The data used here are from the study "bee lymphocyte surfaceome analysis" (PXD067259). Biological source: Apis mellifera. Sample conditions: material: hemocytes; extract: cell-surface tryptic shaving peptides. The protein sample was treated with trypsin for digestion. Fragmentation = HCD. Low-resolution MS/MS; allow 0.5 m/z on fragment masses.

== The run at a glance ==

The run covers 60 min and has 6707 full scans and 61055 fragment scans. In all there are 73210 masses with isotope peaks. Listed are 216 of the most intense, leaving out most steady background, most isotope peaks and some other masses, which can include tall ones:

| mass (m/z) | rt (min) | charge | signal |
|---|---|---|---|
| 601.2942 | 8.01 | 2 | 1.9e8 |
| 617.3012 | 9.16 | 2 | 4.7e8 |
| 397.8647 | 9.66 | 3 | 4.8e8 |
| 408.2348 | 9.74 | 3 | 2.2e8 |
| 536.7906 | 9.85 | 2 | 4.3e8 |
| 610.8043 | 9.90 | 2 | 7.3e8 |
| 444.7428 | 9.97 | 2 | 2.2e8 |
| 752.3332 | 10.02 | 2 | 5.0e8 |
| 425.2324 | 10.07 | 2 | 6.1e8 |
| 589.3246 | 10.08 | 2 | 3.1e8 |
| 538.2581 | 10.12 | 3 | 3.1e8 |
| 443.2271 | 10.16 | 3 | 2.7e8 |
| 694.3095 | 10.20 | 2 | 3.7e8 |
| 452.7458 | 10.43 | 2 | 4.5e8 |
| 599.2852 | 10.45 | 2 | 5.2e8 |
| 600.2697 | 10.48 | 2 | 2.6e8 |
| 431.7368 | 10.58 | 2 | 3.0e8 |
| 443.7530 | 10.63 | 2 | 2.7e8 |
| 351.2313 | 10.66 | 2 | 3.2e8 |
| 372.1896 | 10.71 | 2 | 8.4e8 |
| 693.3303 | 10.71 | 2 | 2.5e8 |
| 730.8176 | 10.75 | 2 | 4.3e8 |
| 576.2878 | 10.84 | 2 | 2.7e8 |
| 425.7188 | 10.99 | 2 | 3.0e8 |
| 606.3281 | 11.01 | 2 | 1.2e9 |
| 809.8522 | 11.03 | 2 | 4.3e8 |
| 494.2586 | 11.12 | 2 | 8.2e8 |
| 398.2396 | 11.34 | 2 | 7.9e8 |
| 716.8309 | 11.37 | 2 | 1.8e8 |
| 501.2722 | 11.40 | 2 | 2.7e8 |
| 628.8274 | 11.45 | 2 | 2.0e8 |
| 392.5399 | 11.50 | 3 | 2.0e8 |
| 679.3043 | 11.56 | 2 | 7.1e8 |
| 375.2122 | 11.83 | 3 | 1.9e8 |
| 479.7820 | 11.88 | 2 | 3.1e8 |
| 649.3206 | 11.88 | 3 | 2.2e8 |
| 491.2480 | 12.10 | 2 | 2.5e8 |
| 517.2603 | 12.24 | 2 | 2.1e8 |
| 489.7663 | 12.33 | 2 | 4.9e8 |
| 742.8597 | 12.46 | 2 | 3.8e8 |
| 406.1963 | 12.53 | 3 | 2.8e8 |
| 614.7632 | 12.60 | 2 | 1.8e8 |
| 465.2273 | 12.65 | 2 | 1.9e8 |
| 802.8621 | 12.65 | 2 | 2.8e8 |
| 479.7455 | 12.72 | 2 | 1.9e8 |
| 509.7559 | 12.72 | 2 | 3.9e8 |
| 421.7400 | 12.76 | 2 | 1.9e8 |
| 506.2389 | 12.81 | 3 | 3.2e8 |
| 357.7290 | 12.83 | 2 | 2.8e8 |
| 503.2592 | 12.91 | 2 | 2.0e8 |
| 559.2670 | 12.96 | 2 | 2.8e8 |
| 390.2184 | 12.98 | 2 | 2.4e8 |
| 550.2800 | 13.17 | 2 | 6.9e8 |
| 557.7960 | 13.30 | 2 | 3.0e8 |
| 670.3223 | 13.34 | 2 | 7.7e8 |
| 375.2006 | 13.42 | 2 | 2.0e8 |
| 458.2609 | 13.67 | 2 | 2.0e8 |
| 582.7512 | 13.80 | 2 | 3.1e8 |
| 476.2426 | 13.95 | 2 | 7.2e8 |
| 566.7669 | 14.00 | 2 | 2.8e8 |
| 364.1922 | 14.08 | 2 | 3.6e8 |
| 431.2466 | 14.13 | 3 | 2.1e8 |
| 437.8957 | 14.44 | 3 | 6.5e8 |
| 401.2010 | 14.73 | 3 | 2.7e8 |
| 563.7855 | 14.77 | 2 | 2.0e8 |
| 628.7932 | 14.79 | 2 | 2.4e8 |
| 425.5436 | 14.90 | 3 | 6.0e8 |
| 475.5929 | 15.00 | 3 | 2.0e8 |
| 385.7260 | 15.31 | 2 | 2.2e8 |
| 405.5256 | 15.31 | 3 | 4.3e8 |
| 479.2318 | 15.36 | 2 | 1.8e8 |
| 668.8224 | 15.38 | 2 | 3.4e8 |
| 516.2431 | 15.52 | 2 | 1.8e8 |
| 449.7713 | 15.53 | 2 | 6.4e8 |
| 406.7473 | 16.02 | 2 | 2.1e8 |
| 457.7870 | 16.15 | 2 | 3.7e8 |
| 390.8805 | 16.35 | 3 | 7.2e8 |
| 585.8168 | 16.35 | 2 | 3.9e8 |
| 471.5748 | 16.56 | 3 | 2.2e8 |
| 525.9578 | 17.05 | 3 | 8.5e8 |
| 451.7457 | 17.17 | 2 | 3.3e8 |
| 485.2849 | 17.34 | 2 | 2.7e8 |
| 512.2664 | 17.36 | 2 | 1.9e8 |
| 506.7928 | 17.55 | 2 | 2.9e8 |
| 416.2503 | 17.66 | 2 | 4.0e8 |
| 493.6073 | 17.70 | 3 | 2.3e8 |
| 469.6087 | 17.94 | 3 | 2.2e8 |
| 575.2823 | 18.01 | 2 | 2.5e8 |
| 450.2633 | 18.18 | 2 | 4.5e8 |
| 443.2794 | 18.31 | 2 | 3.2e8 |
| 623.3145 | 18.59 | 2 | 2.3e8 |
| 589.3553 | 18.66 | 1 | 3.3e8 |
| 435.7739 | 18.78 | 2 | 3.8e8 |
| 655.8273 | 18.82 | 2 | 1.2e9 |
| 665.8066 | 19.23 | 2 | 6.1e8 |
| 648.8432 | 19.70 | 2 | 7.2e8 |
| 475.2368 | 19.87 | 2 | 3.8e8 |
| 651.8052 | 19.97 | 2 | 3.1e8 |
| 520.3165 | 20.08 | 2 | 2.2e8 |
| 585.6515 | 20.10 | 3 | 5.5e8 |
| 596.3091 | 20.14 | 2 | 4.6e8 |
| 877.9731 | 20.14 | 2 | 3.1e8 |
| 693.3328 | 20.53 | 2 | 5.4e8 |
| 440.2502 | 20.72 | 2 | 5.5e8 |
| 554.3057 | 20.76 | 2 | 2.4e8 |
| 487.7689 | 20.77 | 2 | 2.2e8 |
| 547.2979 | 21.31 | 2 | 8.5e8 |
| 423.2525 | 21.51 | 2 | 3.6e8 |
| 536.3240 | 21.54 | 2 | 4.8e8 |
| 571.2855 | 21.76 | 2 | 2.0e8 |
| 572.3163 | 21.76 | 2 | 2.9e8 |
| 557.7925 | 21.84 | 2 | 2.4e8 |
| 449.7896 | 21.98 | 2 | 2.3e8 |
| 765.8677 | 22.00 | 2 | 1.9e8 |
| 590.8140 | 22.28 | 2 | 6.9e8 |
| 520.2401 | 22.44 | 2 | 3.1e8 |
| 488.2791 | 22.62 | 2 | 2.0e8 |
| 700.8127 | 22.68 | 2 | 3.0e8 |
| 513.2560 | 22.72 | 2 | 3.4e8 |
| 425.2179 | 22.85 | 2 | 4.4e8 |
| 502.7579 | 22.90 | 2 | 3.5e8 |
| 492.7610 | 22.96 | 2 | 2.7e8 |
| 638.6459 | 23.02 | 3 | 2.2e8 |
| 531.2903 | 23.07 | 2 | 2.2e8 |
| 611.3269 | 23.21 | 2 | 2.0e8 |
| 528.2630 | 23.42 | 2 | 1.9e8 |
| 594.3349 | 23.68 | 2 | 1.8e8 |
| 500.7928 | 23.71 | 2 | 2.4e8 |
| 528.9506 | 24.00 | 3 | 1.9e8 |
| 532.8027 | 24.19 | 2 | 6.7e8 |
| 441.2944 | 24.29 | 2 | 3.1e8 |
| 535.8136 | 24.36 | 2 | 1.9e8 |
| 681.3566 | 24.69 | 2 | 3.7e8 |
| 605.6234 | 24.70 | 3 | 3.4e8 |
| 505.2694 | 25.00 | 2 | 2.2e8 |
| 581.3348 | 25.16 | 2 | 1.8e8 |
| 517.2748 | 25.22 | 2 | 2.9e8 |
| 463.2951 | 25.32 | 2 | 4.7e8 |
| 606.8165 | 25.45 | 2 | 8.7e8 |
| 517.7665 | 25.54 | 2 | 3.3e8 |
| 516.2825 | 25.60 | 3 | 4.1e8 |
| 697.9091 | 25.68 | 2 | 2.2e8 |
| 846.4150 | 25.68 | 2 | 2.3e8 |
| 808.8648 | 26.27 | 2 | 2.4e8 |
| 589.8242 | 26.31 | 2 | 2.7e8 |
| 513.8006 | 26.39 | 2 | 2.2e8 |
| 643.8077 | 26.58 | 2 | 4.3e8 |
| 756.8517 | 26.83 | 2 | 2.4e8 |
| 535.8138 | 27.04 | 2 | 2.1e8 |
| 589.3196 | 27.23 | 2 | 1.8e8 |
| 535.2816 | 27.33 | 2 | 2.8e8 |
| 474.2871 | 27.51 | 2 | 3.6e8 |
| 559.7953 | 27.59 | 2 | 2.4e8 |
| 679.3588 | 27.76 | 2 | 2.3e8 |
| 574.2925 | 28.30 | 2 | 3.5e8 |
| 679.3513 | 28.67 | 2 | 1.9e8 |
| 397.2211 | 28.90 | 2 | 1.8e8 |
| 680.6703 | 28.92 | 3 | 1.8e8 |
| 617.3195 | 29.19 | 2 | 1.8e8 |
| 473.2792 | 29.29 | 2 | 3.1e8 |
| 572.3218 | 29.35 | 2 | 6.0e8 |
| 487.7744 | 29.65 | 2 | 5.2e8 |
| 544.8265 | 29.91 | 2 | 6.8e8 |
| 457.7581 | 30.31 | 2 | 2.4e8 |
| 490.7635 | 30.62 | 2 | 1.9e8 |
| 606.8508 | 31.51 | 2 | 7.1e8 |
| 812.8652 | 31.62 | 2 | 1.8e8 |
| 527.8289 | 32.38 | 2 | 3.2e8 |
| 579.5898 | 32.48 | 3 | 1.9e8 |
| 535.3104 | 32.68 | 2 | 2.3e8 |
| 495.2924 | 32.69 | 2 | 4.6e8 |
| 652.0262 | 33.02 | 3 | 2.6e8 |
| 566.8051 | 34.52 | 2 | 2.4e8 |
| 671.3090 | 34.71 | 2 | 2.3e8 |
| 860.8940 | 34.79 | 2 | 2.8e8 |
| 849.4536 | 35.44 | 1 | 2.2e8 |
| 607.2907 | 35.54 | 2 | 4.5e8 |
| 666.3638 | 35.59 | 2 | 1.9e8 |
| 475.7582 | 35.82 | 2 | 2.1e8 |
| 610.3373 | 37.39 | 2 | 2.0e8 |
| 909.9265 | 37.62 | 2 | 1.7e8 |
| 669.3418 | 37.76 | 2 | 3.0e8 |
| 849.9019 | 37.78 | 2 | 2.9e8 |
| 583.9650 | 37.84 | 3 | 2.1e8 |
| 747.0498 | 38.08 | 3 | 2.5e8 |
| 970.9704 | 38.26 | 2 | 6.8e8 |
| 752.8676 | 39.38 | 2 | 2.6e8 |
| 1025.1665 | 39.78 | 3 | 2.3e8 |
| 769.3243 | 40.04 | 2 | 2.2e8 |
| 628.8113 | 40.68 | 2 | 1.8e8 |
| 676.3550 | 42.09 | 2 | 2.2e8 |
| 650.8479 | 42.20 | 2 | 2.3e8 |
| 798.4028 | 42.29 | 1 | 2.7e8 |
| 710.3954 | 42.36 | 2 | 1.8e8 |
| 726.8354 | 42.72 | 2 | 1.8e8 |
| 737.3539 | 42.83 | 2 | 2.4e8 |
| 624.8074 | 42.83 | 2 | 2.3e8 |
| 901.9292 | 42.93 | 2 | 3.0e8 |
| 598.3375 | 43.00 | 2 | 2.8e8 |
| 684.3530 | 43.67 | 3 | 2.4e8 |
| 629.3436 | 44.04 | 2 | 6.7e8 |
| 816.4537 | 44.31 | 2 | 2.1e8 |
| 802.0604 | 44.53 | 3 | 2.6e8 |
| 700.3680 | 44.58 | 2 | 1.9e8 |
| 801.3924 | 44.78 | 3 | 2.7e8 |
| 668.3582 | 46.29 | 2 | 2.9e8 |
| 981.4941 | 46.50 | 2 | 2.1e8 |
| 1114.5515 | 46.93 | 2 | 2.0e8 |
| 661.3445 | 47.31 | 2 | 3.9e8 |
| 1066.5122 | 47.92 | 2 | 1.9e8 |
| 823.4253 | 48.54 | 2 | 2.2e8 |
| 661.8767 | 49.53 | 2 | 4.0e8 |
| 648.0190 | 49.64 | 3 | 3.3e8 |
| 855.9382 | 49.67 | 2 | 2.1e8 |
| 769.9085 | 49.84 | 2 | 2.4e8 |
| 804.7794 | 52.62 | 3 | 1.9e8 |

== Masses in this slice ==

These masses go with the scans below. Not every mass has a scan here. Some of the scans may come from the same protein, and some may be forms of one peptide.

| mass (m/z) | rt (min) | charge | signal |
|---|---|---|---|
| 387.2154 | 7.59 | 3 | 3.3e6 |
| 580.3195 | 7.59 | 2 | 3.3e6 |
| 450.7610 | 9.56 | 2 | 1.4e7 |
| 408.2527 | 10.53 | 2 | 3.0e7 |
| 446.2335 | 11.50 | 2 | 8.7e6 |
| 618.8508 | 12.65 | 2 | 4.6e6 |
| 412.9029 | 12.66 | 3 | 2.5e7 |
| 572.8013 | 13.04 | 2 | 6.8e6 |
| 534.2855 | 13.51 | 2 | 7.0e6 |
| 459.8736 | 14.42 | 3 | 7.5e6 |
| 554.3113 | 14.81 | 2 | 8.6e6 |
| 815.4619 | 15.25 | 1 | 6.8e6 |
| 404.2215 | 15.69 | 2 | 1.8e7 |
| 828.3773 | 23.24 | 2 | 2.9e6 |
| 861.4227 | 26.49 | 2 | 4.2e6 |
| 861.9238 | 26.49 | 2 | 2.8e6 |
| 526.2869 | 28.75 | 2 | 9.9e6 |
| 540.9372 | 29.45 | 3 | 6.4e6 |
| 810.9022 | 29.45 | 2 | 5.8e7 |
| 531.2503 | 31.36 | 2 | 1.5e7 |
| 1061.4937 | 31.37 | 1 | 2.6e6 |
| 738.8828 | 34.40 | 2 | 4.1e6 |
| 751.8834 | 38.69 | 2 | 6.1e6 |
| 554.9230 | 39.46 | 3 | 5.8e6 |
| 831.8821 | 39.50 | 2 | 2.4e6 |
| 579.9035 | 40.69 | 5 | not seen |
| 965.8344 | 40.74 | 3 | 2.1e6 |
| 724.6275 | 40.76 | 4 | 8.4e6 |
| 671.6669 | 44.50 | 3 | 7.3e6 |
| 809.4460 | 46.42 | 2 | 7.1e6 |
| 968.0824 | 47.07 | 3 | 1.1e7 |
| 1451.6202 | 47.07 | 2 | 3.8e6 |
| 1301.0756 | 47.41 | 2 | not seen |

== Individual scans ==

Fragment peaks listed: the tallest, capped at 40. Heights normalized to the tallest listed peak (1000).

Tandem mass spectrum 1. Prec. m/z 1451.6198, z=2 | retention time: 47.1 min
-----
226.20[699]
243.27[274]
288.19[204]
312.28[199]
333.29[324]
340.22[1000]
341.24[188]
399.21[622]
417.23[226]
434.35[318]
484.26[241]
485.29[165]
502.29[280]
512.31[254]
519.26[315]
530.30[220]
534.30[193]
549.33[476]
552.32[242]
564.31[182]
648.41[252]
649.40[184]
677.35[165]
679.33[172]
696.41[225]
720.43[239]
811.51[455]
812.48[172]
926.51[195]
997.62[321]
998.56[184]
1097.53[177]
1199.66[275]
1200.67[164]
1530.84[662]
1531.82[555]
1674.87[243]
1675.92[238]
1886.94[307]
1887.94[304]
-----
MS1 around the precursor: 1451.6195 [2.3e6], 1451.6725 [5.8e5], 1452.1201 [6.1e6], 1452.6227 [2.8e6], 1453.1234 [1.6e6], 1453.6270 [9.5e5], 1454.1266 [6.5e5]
Peptide matches:
1. EGDDLFPQNPDGSPSFSDADYVDTWK (99%)
Protein: Aldose reductase (551968, A0A7M7RB96)
Assignments: 333.29 y2, 399.21 b4-H2O, 417.23 b4, 434.35 y3, 502.29 a5, 512.31 b5-H2O, 530.30 b5, 549.33 y4, 648.41 y5, 677.35 b6, 811.51 y6, 812.48 y6 M+1, 926.51 y7, 997.62 y8, 1199.66 y10, 1530.84 y13, 1531.82 y13 M+1, 1674.87 y15, 1675.92 y15 M+1, 1886.94 y17, 1887.94 y17 M+1

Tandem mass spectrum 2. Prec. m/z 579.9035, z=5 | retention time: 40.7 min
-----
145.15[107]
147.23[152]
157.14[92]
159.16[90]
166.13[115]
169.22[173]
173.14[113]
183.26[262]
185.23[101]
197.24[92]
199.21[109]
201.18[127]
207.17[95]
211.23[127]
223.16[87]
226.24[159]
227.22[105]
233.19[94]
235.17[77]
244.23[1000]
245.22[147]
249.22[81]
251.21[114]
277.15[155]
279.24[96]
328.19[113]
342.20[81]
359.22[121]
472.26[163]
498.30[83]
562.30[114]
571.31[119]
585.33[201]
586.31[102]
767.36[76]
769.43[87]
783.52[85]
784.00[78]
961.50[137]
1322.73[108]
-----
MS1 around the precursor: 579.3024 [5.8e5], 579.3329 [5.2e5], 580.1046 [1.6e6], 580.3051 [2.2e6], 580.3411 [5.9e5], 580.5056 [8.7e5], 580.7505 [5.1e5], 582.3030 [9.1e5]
Peptide matches:
1. DKDILITAYSPLGSPDRPWAKPDDPK (90%)
Protein: Aldose reductase (551968, A0A7M7RB96)
Assignments: 147.23 y1, 159.16 imm W, 226.24 y2-H2O or b2-H2O, 244.23 y2, 342.20 b3-NH3 or y3-NH3, 359.22 y3 or b3, 472.26 b4, 571.31 y5, 585.33 b5, 586.31 b5 M+1, 783.52 y14²⁺

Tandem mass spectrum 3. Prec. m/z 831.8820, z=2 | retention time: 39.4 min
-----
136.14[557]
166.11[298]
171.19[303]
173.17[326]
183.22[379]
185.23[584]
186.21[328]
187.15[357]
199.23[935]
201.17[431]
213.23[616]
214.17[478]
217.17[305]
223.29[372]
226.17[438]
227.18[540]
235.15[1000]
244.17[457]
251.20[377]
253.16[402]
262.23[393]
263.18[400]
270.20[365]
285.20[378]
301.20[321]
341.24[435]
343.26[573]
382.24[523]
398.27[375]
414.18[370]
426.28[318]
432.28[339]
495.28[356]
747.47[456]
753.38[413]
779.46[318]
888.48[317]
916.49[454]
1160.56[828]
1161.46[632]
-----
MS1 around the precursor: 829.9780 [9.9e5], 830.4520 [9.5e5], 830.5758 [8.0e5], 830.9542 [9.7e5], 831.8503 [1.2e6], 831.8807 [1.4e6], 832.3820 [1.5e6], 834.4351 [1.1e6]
Peptide matches:
1. SGSEASPHYPFHISF (90%)
Protein: Aldose reductase (551968, A0A7M7RB96)
Assignments: 136.14 imm Y, 166.11 y1, 253.16 y2, 343.26 b4-H2O, 414.18 b5-H2O, 432.28 b5, 747.47 y6, 753.38 b8, 916.49 b9, 1160.56 b11, 1161.46 b11 M+1

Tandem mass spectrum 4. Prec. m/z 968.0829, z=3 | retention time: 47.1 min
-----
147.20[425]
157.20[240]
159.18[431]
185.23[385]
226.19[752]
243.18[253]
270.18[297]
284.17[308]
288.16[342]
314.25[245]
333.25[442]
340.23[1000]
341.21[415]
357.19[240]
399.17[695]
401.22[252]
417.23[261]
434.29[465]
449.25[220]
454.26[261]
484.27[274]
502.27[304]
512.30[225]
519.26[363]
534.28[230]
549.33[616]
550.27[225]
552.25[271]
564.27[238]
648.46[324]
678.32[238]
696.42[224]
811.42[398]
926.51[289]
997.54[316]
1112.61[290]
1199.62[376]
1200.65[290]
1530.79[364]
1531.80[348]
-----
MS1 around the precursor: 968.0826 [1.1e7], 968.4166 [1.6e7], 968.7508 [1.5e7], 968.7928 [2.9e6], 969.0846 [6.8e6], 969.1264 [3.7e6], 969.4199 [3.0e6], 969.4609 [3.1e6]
Same neutral mass as scan 1, in a different charge state and at about the same time. The peaks in common include scan 1's y3, y4, y5, y6, y7, y8, y10 and y13.
Peptide matches:
1. EGDDLFPQNPDGSPSFSDADYVDTWK (90%)
Protein: Aldose reductase (551968, A0A7M7RB96)
Assignments: 147.20 y1, 159.18 imm W, 284.17 b3-H2O, 333.25 y2, 399.17 b4-H2O, 417.23 b4, 434.29 y3, 502.27 a5, 512.30 b5-H2O, 549.33 y4, 550.27 y4 M+1, 648.46 y5, 811.42 y6, 926.51 y7, 997.54 y8, 1112.61 y9, 1199.62 y10, 1200.65 y10 M+1, 1530.79 y13, 1531.80 y13 M+1

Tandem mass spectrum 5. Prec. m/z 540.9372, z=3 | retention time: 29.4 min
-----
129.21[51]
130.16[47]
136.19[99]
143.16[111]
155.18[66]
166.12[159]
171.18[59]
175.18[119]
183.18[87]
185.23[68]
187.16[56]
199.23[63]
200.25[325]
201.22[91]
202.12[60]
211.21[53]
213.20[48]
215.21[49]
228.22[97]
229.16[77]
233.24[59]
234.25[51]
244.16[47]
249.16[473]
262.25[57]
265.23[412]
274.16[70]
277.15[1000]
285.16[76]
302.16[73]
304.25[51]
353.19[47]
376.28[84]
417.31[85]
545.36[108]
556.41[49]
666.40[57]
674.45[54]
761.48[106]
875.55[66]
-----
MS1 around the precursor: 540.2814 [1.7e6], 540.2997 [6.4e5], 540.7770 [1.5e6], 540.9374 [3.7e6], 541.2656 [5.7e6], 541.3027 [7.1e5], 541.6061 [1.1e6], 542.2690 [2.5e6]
Peptide matches:
1. NIGISNFNSEQIER (99%)
Protein: Aldose reductase (551968, A0A7M7RB96)
Assignments: 143.16 b3²⁺, 175.18 y1, 200.25 a2, 211.21 b2-NH3, 228.22 b2, 285.16 b3, 304.25 y2, 417.31 y3, 545.36 y4, 674.45 y5, 761.48 y6, 875.55 y7

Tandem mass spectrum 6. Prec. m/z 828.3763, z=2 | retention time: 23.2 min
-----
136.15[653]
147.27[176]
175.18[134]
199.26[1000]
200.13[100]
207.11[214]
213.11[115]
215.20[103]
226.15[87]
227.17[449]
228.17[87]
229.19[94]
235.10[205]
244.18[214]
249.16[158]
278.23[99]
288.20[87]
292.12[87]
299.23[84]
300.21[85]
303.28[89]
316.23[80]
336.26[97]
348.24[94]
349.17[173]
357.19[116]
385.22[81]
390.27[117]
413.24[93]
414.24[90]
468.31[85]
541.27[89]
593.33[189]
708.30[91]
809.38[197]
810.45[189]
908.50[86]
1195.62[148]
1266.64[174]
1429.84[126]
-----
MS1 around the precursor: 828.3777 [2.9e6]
Peptide matches:
1. IIYAGDDVTDEDAMK (99%)
Protein: Alpha,alpha-trehalose-phosphate synthase [UDP-forming] isoform X1 (LOC408867, A0A7M7L6I2)
Assignments: 136.15 imm Y, 147.27 y1, 199.26 a2, 227.17 b2, 278.23 y2, 349.17 y3, 390.27 b3, 593.33 y5, 708.30 y6, 809.38 y7, 908.50 y8, 1195.62 y11, 1266.64 y12, 1429.84 y13

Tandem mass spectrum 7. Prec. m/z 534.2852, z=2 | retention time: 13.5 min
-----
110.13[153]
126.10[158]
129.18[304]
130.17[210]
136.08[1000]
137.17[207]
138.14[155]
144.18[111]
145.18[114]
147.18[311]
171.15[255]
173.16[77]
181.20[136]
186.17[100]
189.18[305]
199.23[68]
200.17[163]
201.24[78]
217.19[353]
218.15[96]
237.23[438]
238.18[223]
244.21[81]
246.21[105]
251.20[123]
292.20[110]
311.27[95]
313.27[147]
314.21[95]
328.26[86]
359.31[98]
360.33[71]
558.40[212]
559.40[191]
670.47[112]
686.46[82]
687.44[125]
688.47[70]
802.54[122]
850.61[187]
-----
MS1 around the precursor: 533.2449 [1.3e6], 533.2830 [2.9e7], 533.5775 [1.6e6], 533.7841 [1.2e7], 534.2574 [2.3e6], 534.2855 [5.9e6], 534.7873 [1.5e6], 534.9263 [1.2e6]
Peptide matches: not identified

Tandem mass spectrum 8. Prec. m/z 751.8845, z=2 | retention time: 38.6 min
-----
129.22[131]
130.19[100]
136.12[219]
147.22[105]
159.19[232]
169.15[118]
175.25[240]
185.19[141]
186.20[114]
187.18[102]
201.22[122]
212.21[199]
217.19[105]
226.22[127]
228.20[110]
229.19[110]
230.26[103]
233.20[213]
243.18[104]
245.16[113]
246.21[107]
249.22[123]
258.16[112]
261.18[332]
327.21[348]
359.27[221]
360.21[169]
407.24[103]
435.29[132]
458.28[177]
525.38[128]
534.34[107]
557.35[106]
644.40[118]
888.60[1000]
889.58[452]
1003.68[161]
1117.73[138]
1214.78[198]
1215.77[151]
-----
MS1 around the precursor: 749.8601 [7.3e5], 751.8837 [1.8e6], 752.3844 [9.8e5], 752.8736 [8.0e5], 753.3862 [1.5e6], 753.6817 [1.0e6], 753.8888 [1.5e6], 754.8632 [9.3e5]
Peptide matches:
1. SSNPNDPFSVVLAR (99%)
Protein: Lysosomal Pro-X carboxypeptidase (551273, A0A7M7R7K3)
Assignments: 147.22 a2, 175.25 y1 or b2, 228.20 y2-H2O, 261.18 a3, 359.27 y3, 458.28 y4, 557.35 y5, 644.40 y6, 888.60 y8, 889.58 y8 M+1, 1003.68 y9, 1117.73 y10, 1214.78 y11, 1215.77 y11 M+1

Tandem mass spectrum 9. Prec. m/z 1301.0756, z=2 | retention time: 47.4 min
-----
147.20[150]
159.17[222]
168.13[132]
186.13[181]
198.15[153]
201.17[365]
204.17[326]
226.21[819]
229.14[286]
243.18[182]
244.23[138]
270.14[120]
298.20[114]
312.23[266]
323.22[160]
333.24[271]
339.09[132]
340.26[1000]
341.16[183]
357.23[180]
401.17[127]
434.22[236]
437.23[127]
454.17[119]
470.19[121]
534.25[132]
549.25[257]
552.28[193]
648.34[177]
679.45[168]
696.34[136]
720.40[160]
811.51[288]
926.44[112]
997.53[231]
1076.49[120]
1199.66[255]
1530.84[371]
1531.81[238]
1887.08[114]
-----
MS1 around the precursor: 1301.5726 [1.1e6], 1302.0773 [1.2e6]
Against scan 1, the neutral mass is about 301.09 Da lighter. Recurring here: that scan's y4, y5, y6, y7, y8, y10, y13 and y17. Shifted by that mass: that scan's b5 to 229.14 (b2 here).
Peptide matches:
1. DLFPQNPDGSPSFSDADYVDTWK (99%)
Protein: Aldose reductase (551968, A0A7M7RB96)
Assignments: 147.20 y1, 159.17 imm W, 201.17 a2, 229.14 b2, 333.24 y2, 434.22 y3, 549.25 y4, 648.34 y5, 811.51 y6, 926.44 y7, 997.53 y8, 1199.66 y10, 1530.84 y13, 1531.81 y13 M+1, 1887.08 y17

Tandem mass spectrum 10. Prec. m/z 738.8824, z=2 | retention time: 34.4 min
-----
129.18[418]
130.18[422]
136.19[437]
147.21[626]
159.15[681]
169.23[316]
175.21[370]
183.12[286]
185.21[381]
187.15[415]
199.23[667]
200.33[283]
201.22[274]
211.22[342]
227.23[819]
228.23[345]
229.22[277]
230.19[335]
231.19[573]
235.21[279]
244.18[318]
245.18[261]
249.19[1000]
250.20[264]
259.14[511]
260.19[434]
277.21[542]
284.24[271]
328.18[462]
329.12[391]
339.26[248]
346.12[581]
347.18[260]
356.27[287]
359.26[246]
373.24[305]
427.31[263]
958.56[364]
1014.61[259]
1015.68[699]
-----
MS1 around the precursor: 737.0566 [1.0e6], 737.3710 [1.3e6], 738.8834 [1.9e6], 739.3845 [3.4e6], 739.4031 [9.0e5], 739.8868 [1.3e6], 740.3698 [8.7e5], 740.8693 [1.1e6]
Peptide matches:
1. EFSVGPEEQTLLK (90%)
Protein: Equilibrative nucleoside transporter 1 isoform X3 (LOC552491, A0A7M7MLF4)
Assignments: 129.18 y1-H2O, 147.21 y1, 249.19 a2, 259.14 b2-H2O, 277.21 b2, 346.12 b3-H2O, 356.27 y3-NH3, 373.24 y3, 1014.61 y9

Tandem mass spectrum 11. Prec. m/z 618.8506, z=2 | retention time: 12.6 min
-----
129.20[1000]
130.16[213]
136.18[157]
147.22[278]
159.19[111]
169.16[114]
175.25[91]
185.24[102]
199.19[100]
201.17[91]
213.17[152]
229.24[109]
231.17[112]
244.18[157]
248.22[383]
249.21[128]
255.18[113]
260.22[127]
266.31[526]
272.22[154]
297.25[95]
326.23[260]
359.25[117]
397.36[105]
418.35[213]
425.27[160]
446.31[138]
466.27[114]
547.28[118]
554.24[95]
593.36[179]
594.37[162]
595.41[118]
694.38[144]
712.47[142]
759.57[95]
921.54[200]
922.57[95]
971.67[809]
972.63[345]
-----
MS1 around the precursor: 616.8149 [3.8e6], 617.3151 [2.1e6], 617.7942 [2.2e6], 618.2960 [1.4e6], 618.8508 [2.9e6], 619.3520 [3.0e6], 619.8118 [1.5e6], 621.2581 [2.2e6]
Peptide matches:
1. HKPDLVESAIK (99%)
Protein: Aldose reductase (551968, A0A7M7RB96)
Assignments: 129.20 y1-H2O, 147.22 y1, 248.22 b2-H2O, 260.22 y2, 266.31 b2, 418.35 y4, 547.28 y5, 759.57 y7, 971.67 y9, 972.63 y9 M+1

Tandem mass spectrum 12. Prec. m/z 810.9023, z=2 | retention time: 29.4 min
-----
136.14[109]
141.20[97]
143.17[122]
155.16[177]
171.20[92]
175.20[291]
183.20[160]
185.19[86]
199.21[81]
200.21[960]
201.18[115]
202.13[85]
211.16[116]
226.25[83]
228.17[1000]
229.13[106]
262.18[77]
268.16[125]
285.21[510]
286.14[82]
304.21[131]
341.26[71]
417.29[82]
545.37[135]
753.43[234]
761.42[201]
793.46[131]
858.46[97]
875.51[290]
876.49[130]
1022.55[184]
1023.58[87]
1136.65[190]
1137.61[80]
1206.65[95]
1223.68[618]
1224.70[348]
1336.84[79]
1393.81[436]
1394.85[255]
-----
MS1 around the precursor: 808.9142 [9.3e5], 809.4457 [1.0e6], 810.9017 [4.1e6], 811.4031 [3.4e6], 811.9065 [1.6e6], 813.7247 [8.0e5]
The same neutral mass as scan 5, in a different charge state and at about the same time. Shared peaks include scan 5's b2, b3, y1, y2, y3, y4, y6 and y7.
Peptide matches:
1. NIGISNFNSEQIER (99%)
Protein: Aldose reductase (551968, A0A7M7RB96)
Assignments: 175.20 y1, 200.21 a2, 211.16 b2-NH3, 228.17 b2, 268.16 b3-NH3, 285.21 b3, 304.21 y2, 417.29 y3, 545.37 y4, 761.42 y6, 858.46 y7-NH3, 875.51 y7, 876.49 y7 M+1, 1022.55 y8, 1023.58 y8 M+1, 1136.65 y9, 1137.61 y9 M+1, 1206.65 y10-NH3, 1223.68 y10, 1224.70 y10 M+1, 1336.84 y11, 1393.81 y12, 1394.85 y12 M+1

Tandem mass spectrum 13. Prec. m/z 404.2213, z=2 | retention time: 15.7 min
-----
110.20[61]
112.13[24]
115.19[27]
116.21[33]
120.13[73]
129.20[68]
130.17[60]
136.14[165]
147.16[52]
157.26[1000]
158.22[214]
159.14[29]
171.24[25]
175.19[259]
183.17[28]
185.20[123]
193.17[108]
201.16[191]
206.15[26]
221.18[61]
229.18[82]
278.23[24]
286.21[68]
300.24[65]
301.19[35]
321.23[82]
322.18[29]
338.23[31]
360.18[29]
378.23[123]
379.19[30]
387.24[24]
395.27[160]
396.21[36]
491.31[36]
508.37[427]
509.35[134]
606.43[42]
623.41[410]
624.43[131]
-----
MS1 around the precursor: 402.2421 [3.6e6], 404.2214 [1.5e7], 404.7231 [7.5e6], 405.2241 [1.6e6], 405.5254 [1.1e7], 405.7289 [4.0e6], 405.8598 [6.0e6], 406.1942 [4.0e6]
Peptide matches:
1. AIDIGYR (98%)
Protein: Aldose reductase (551968, A0A7M7RB96)
Assignments: 136.14 imm Y, 157.26 a2, 175.19 y1, 185.20 b2, 300.24 b3, 321.23 y2-NH3, 338.23 y2, 378.23 y3-NH3, 379.19 y3-NH3 M+1, 491.31 y4-NH3, 508.37 y4, 509.35 y4 M+1, 606.43 y5-NH3, 623.41 y5, 624.43 y5 M+1

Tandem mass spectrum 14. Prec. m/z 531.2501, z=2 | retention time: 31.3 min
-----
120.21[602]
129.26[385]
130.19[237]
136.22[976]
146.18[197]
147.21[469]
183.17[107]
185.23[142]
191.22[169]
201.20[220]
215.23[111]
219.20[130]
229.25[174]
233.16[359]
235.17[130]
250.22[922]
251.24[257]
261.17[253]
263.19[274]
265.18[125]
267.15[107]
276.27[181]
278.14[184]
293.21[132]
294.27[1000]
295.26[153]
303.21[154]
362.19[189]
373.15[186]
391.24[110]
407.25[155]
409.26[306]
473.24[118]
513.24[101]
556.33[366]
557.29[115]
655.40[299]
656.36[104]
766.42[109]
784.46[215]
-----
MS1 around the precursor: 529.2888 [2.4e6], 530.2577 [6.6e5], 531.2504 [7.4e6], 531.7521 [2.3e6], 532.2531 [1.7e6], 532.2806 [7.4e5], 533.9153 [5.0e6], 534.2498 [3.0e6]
Peptide matches:
1. NYEVFDFK (99%)
Protein: Aldose reductase (551968, A0A7M7RB96)
Assignments: 120.21 imm F, 129.26 y1-H2O, 136.22 imm Y, 147.21 y1, 250.22 a2, 261.17 b2-NH3, 276.27 y2-H2O, 278.14 b2, 294.27 y2, 391.24 y3-H2O, 407.25 b3, 409.26 y3, 556.33 y4, 557.29 y4 M+1, 655.40 y5, 656.36 y5 M+1, 766.42 y6-H2O, 784.46 y6

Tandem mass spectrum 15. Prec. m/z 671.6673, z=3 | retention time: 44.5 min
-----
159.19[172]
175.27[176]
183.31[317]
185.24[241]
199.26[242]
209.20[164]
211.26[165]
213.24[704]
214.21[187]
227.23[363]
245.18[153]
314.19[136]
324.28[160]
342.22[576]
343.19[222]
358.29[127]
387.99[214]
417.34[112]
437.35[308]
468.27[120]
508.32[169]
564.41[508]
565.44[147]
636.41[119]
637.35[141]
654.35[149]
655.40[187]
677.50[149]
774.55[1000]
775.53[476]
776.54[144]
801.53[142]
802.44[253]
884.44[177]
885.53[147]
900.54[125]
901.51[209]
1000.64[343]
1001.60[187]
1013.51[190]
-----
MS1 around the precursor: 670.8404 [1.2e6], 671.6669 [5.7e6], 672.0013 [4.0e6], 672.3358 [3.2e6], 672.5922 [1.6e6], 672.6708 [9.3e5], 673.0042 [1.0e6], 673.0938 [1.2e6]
Peptide matches:
1. LWHAFNDEPEPIFIER (99%)
Protein: ER membrane protein complex subunit 10 (LOC724750, A0A7M7MMW7)
Assignments: 159.19 imm W, 175.27 y1, 209.20 y3²⁺, 387.99 y6²⁺, 417.34 y3, 437.35 b3, 508.32 b4, 564.41 y4, 637.35 b5-H2O, 655.40 b5, 677.50 y5, 774.55 y6, 775.53 y6 M+1, 884.44 b7, 1000.64 y8, 1001.60 y8 M+1, 1013.51 b8

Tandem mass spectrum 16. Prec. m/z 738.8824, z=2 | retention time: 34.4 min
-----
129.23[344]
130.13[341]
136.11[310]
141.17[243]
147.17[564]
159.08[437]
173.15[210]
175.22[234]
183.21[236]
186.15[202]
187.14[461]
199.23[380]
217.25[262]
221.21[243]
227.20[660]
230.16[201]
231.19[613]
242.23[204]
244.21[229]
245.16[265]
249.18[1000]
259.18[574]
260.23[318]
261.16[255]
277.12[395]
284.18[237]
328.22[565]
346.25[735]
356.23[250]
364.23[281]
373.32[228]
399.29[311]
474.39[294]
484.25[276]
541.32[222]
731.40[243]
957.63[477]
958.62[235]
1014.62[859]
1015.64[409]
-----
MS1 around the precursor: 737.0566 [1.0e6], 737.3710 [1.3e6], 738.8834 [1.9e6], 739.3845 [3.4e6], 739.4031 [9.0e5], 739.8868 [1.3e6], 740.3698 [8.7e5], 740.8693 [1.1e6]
Same precursor as scan 10 and at about the same time. The peaks in common include that scan's b2, y1, y3 and y9.
Peptide matches:
1. EFSVGPEEQTLLK (99%)
Protein: Equilibrative nucleoside transporter 1 isoform X3 (LOC552491, A0A7M7MLF4)
Assignments: 129.23 y1-H2O, 147.17 y1, 242.23 y2-H2O, 249.18 a2, 259.18 b2-H2O, 277.12 b2, 346.25 b3-H2O, 356.23 y3-NH3, 364.23 b3, 373.32 y3, 474.39 y4, 731.40 y6, 957.63 y8, 958.62 y8 M+1, 1014.62 y9, 1015.64 y9 M+1

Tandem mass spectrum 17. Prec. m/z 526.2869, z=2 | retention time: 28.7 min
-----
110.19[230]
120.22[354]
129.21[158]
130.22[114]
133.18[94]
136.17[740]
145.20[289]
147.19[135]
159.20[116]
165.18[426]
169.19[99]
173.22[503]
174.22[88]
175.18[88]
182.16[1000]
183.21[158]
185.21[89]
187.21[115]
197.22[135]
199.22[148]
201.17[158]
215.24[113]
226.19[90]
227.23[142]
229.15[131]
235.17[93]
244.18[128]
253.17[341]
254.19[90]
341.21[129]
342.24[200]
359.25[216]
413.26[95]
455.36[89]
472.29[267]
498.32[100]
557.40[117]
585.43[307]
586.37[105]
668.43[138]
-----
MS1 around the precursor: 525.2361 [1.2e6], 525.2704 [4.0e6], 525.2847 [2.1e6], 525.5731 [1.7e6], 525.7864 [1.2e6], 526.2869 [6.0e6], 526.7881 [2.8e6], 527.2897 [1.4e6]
Peptide matches:
1. DKDILITAY (99%)
Protein: Aldose reductase (551968, A0A7M7RB96)
Assignments: 136.17 imm Y, 182.16 y1, 226.19 b2-H2O, 227.23 b2-NH3, 235.17 y2-H2O, 244.18 b2, 253.17 y2, 341.21 b3-H2O, 342.24 b3-NH3, 359.25 b3, 455.36 b4-NH3, 472.29 b4, 557.40 a5, 585.43 b5, 586.37 b5 M+1

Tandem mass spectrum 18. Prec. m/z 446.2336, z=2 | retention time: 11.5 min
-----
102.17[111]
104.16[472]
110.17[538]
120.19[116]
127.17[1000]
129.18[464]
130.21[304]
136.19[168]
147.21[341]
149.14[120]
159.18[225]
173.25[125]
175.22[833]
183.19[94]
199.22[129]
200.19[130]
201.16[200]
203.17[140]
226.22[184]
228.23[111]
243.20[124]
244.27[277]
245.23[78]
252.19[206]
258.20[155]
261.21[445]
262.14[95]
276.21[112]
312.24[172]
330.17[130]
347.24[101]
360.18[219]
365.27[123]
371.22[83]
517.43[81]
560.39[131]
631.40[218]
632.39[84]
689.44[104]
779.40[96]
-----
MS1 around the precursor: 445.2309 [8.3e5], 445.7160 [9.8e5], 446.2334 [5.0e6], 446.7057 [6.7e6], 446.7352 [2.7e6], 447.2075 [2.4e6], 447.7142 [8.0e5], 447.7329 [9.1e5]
Peptide matches:
1. AMESLVNK (99%)
Protein: Aldose reductase (551968, A0A7M7RB96)
Assignments: 104.16 imm M, 129.18 y1-H2O, 147.21 y1, 175.22 a2, 203.17 b2, 243.20 y2-H2O, 261.21 y2, 360.18 y3, 560.39 y5, 631.40 b6, 632.39 b6 M+1, 689.44 y6

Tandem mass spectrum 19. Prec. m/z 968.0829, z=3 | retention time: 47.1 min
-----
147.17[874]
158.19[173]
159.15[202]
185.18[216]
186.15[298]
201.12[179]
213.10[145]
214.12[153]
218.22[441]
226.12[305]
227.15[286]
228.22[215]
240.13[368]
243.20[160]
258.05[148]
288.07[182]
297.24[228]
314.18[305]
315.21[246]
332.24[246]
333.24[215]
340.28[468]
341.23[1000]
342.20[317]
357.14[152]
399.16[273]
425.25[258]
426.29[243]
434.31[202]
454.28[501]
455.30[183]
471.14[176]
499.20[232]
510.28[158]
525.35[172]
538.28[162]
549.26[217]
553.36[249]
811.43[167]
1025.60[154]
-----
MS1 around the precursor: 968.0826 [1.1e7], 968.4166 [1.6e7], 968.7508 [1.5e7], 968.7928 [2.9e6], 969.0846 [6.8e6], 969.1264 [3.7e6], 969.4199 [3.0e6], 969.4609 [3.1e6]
The same precursor as scan 4 and at about the same time. The peaks in common include scan 4's y1, y3, y4 and y6.
Peptide matches:
1. EGDDLFPQNPDGSPSFSDADYVDTWK (60%)
Protein: Aldose reductase (551968, A0A7M7RB96), if the peptide is right
Assignments: 147.17 y1, 159.15 imm W, 399.16 b4-H2O, 434.31 y3, 499.20 y8²⁺, 549.26 y4, 811.43 y6

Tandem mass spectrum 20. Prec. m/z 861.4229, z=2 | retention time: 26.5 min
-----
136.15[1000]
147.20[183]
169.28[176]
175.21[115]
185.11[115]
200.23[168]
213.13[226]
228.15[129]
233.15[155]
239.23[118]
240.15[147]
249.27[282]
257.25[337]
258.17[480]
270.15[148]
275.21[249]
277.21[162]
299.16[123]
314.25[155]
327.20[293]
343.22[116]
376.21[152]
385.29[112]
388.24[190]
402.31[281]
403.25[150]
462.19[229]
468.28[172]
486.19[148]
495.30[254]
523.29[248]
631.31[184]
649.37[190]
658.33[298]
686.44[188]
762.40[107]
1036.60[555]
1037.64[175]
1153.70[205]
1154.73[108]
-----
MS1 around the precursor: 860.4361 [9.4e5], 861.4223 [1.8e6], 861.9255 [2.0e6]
Peptide matches:
1. YPDGGPVPDTATYIQK (90%)
Protein: ER membrane protein complex subunit 10 (LOC724750, A0A7M7MMW7)
Assignments: 147.20 y1, 233.15 a2, 257.25 y2-H2O, 258.17 y2-NH3, 275.21 y2, 376.21 b3, 388.24 y3, 462.19 a5, 658.33 a7, 686.44 b7, 1036.60 y9, 1037.64 y9 M+1

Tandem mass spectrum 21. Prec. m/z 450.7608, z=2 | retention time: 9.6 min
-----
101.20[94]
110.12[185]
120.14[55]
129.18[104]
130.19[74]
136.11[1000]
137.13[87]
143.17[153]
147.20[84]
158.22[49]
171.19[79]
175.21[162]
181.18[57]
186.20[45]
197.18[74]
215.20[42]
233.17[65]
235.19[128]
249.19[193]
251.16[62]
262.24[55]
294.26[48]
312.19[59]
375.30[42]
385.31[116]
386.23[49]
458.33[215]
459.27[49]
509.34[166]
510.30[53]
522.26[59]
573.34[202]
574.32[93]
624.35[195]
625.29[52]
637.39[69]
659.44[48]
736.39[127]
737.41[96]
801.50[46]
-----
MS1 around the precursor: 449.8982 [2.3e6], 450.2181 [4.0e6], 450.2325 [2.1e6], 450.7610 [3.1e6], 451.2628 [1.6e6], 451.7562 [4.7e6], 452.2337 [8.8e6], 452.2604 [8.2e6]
Peptide matches:
1. VANSAPTLK (95%)
Protein: Aldose reductase (551968, A0A7M7RB96)
Assignments: 129.18 y1-H2O, 143.17 a2, 147.20 y1, 171.19 b2, 458.33 y4, 459.27 y4 M+1, 522.26 b6-H2O, 624.35 b7-NH3, 625.29 b7-NH3 M+1, 736.39 b8-H2O, 801.50 y8

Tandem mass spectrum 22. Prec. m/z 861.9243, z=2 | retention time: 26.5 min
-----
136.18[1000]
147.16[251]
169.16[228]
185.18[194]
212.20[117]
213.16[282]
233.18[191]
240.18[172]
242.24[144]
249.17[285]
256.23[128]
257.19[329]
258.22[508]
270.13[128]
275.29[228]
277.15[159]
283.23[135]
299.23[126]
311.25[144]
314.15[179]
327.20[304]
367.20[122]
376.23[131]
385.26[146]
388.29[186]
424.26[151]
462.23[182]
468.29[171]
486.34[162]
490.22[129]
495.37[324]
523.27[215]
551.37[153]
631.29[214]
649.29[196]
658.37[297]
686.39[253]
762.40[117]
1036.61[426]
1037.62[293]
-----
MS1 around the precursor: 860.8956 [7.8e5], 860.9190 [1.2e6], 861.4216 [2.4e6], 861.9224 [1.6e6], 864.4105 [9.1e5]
Peptide matches:
1. YPDGGPVPDTATYIQK via the M+1 peak (90%)
Protein: ER membrane protein complex subunit 10 (LOC724750, A0A7M7MMW7)
Assignments: 147.16 y1, 233.18 a2, 257.19 y2-H2O, 258.22 y2-NH3, 275.29 y2, 376.23 b3, 388.29 y3, 462.23 a5, 490.22 b5, 551.37 y4, 658.37 a7, 686.39 b7, 1036.61 y9, 1037.62 y9 M+1

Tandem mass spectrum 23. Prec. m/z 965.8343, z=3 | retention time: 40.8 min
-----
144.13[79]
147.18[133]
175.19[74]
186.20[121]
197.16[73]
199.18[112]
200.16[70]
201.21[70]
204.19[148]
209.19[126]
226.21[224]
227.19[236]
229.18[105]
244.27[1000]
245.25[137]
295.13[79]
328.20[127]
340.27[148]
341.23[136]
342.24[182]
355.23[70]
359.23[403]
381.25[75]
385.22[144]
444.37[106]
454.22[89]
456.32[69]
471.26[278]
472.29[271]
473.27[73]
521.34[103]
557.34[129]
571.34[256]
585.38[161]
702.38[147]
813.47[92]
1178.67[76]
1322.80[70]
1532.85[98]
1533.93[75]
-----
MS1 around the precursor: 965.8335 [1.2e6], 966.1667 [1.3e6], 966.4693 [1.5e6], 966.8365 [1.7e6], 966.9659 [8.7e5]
Same neutral mass as scan 2, at another charge and at about the same time. Recurring here: scan 2's b5, y1, y2 and y5.
Peptide matches:
1. DKDILITAYSPLGSPDRPWAKPDDPK (90%)
Protein: Aldose reductase (551968, A0A7M7RB96)
Assignments: 147.18 y1, 226.21 b2-H2O or y2-H2O, 227.19 b2-NH3 or y2-NH3, 244.27 y2, 342.24 y3-NH3 or b3-NH3, 359.23 y3 or b3, 444.37 a4, 454.22 b4-H2O, 456.32 y4-H2O, 557.34 a5, 571.34 y5, 585.38 b5

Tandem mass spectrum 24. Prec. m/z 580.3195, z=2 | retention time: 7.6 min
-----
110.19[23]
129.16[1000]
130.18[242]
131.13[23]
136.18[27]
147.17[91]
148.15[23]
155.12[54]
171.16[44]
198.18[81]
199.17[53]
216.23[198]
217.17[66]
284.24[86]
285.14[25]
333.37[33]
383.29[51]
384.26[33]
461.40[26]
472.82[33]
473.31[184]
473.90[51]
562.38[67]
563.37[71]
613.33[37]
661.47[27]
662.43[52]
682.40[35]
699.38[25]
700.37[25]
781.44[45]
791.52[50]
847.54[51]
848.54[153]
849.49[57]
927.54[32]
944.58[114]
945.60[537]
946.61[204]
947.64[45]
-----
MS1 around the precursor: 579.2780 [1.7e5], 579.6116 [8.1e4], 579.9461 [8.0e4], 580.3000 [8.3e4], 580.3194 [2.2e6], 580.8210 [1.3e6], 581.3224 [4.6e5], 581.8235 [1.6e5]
Peptide matches:
1. SKPGEVTQSVK (99%)
Protein: Aldose reductase (551968, A0A7M7RB96)
Assignments: 129.16 y1-H2O, 147.17 y1, 198.18 b2-H2O, 216.23 b2, 333.37 y3, 461.40 y4, 472.82 y9²⁺, 562.38 y5, 661.47 y6, 682.40 b7-NH3, 699.38 b7, 847.54 y8, 927.54 y9-NH3, 944.58 y9

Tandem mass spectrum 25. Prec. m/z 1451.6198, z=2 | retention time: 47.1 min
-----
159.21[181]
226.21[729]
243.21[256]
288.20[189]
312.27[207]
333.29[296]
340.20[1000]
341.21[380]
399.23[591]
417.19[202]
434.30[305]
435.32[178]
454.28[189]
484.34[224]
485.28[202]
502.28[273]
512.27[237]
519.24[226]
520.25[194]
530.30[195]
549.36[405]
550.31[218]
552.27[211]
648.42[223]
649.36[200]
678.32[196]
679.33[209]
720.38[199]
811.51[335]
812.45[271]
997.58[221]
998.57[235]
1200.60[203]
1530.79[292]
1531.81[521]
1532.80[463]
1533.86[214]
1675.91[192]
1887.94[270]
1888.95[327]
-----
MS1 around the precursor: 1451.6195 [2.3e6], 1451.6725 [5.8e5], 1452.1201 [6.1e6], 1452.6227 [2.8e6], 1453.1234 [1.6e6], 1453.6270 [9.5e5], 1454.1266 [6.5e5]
The same precursor as scan 1 and at about the same time. Recurring here: that scan's b5, y2, y3, y4, y5, y6, y8 and y13.
Peptide matches:
1. EGDDLFPQNPDGSPSFSDADYVDTWK (90%)
Protein: Aldose reductase (551968, A0A7M7RB96)
Assignments: 159.21 imm W, 333.29 y2, 399.23 b4-H2O, 417.19 b4, 434.30 y3, 502.28 a5, 512.27 b5-H2O, 530.30 b5, 549.36 y4, 648.42 y5, 811.51 y6, 997.58 y8, 998.57 b9-H2O, 1200.60 a11, 1530.79 y13, 1887.94 b18-H2O, 1888.95 b18-H2O M+1

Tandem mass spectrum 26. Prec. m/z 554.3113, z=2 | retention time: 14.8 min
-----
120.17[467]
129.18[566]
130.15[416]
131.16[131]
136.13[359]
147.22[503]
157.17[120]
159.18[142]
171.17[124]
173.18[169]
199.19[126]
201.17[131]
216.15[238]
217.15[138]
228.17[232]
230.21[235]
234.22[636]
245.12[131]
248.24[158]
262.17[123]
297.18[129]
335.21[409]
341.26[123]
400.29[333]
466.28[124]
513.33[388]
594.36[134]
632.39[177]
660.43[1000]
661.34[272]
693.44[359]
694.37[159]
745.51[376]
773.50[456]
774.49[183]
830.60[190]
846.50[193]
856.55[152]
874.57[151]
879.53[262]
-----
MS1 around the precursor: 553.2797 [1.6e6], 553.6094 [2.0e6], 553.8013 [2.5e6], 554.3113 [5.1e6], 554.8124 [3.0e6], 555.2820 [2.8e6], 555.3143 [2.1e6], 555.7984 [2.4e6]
Peptide matches:
1. RQDLFITSK (99%)
Protein: Aldose reductase (551968, A0A7M7RB96)
Assignments: 120.17 imm F, 129.18 a1, 147.22 y1, 216.15 y2-H2O, 234.22 y2, 335.21 y3, 400.29 b3, 513.33 b4, 632.39 a5, 660.43 b5, 661.34 b5 M+1, 773.50 b6, 774.49 b6 M+1, 846.50 a7, 856.55 b7-H2O, 874.57 b7

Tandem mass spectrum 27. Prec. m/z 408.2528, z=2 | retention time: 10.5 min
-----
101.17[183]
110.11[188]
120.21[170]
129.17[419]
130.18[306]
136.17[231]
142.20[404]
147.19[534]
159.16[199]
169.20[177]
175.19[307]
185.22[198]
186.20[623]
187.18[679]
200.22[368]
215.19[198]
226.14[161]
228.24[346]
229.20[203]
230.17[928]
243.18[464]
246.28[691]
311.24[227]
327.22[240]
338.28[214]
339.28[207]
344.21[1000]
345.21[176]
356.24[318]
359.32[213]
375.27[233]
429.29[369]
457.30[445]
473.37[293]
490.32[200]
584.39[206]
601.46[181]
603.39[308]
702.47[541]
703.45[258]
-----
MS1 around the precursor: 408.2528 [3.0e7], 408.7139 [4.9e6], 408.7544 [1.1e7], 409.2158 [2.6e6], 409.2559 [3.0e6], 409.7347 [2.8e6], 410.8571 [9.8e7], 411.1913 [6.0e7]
Peptide matches:
1. ITQNIVK (99%)
Protein: Aldose reductase (551968, A0A7M7RB96)
Assignments: 129.17 y1-H2O, 147.19 y1, 187.18 a2, 215.19 b2, 228.24 y2-H2O, 246.28 y2, 359.32 y3, 457.30 b4, 473.37 y4, 584.39 y5-NH3, 601.46 y5, 702.47 y6, 703.45 y6 M+1

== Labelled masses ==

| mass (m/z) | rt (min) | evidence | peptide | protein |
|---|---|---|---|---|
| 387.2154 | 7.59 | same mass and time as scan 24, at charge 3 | SKPGEVTQSVK | Aldose reductase (A0A7M7RB96) |
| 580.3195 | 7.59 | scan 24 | SKPGEVTQSVK | Aldose reductase (A0A7M7RB96) |
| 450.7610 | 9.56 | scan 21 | VANSAPTLK | Aldose reductase (A0A7M7RB96) |
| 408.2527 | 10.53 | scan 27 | ITQNIVK | Aldose reductase (A0A7M7RB96) |
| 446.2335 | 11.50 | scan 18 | AMESLVNK | Aldose reductase (A0A7M7RB96) |
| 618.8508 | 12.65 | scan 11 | HKPDLVESAIK | Aldose reductase (A0A7M7RB96) |
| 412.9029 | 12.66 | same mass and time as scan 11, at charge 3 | HKPDLVESAIK | Aldose reductase (A0A7M7RB96) |
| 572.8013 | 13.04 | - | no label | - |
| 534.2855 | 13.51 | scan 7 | no label | - |
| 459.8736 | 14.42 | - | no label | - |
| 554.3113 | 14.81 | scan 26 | RQDLFITSK | Aldose reductase (A0A7M7RB96) |
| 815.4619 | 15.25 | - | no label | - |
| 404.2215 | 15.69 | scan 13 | AIDIGYR | Aldose reductase (A0A7M7RB96) |
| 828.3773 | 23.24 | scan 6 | IIYAGDDVTDEDAMK | Alpha,alpha-trehalose-phosphate synthase [UDP-forming] isoform X1 (A0A7M7L6I2) |
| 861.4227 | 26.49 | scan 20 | YPDGGPVPDTATYIQK | ER membrane protein complex subunit 10 (A0A7M7MMW7) |
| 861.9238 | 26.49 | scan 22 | YPDGGPVPDTATYIQK via the M+1 peak | ER membrane protein complex subunit 10 (A0A7M7MMW7) |
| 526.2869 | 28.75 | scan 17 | DKDILITAY | Aldose reductase (A0A7M7RB96) |
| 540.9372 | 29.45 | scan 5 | NIGISNFNSEQIER | Aldose reductase (A0A7M7RB96) |
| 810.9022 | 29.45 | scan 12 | NIGISNFNSEQIER | Aldose reductase (A0A7M7RB96) |
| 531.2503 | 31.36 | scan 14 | NYEVFDFK | Aldose reductase (A0A7M7RB96) |
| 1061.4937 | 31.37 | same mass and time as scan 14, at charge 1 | NYEVFDFK | Aldose reductase (A0A7M7RB96) |
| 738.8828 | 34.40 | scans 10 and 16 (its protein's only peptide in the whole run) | EFSVGPEEQTLLK | Equilibrative nucleoside transporter 1 isoform X3 (A0A7M7MLF4) (rests on one peptide) |
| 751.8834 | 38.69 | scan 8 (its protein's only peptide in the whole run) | SSNPNDPFSVVLAR | Lysosomal Pro-X carboxypeptidase (A0A7M7R7K3) (rests on one peptide) |
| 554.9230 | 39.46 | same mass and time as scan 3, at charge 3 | SGSEASPHYPFHISF | Aldose reductase (A0A7M7RB96) |
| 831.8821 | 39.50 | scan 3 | SGSEASPHYPFHISF | Aldose reductase (A0A7M7RB96) |
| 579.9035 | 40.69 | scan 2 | DKDILITAYSPLGSPDRPWAKPDDPK | Aldose reductase (A0A7M7RB96) |
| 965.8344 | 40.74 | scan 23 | DKDILITAYSPLGSPDRPWAKPDDPK | Aldose reductase (A0A7M7RB96) |
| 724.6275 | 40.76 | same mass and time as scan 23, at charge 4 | DKDILITAYSPLGSPDRPWAKPDDPK | Aldose reductase (A0A7M7RB96) |
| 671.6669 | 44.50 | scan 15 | LWHAFNDEPEPIFIER | ER membrane protein complex subunit 10 (A0A7M7MMW7) |
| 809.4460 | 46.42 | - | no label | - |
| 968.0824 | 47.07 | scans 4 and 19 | EGDDLFPQNPDGSPSFSDADYVDTWK | Aldose reductase (A0A7M7RB96) |
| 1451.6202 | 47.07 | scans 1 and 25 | EGDDLFPQNPDGSPSFSDADYVDTWK | Aldose reductase (A0A7M7RB96) |
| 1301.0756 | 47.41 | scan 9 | DLFPQNPDGSPSFSDADYVDTWK | Aldose reductase (A0A7M7RB96) |

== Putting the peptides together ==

- Scans 1, 2, 3, 4, 5, 9, 11, 12, 13, 14, 17, 18, 21, 23, 24, 25, 26 and 27: 14 peptides of Aldose reductase (551968, A0A7M7RB96). These scans cover residues 2-10, 27-37, 39-45, 67-82, 88-98, 122-155, 160-173, 204-229, 275-282 and 304-318 of its 318 residues. Scan 19 may belong here too.
- Scans 15, 20 and 22: 2 peptides of ER membrane protein complex subunit 10 (LOC724750, A0A7M7MMW7). These scans cover residues 37-52 and 163-178 of its 233 residues.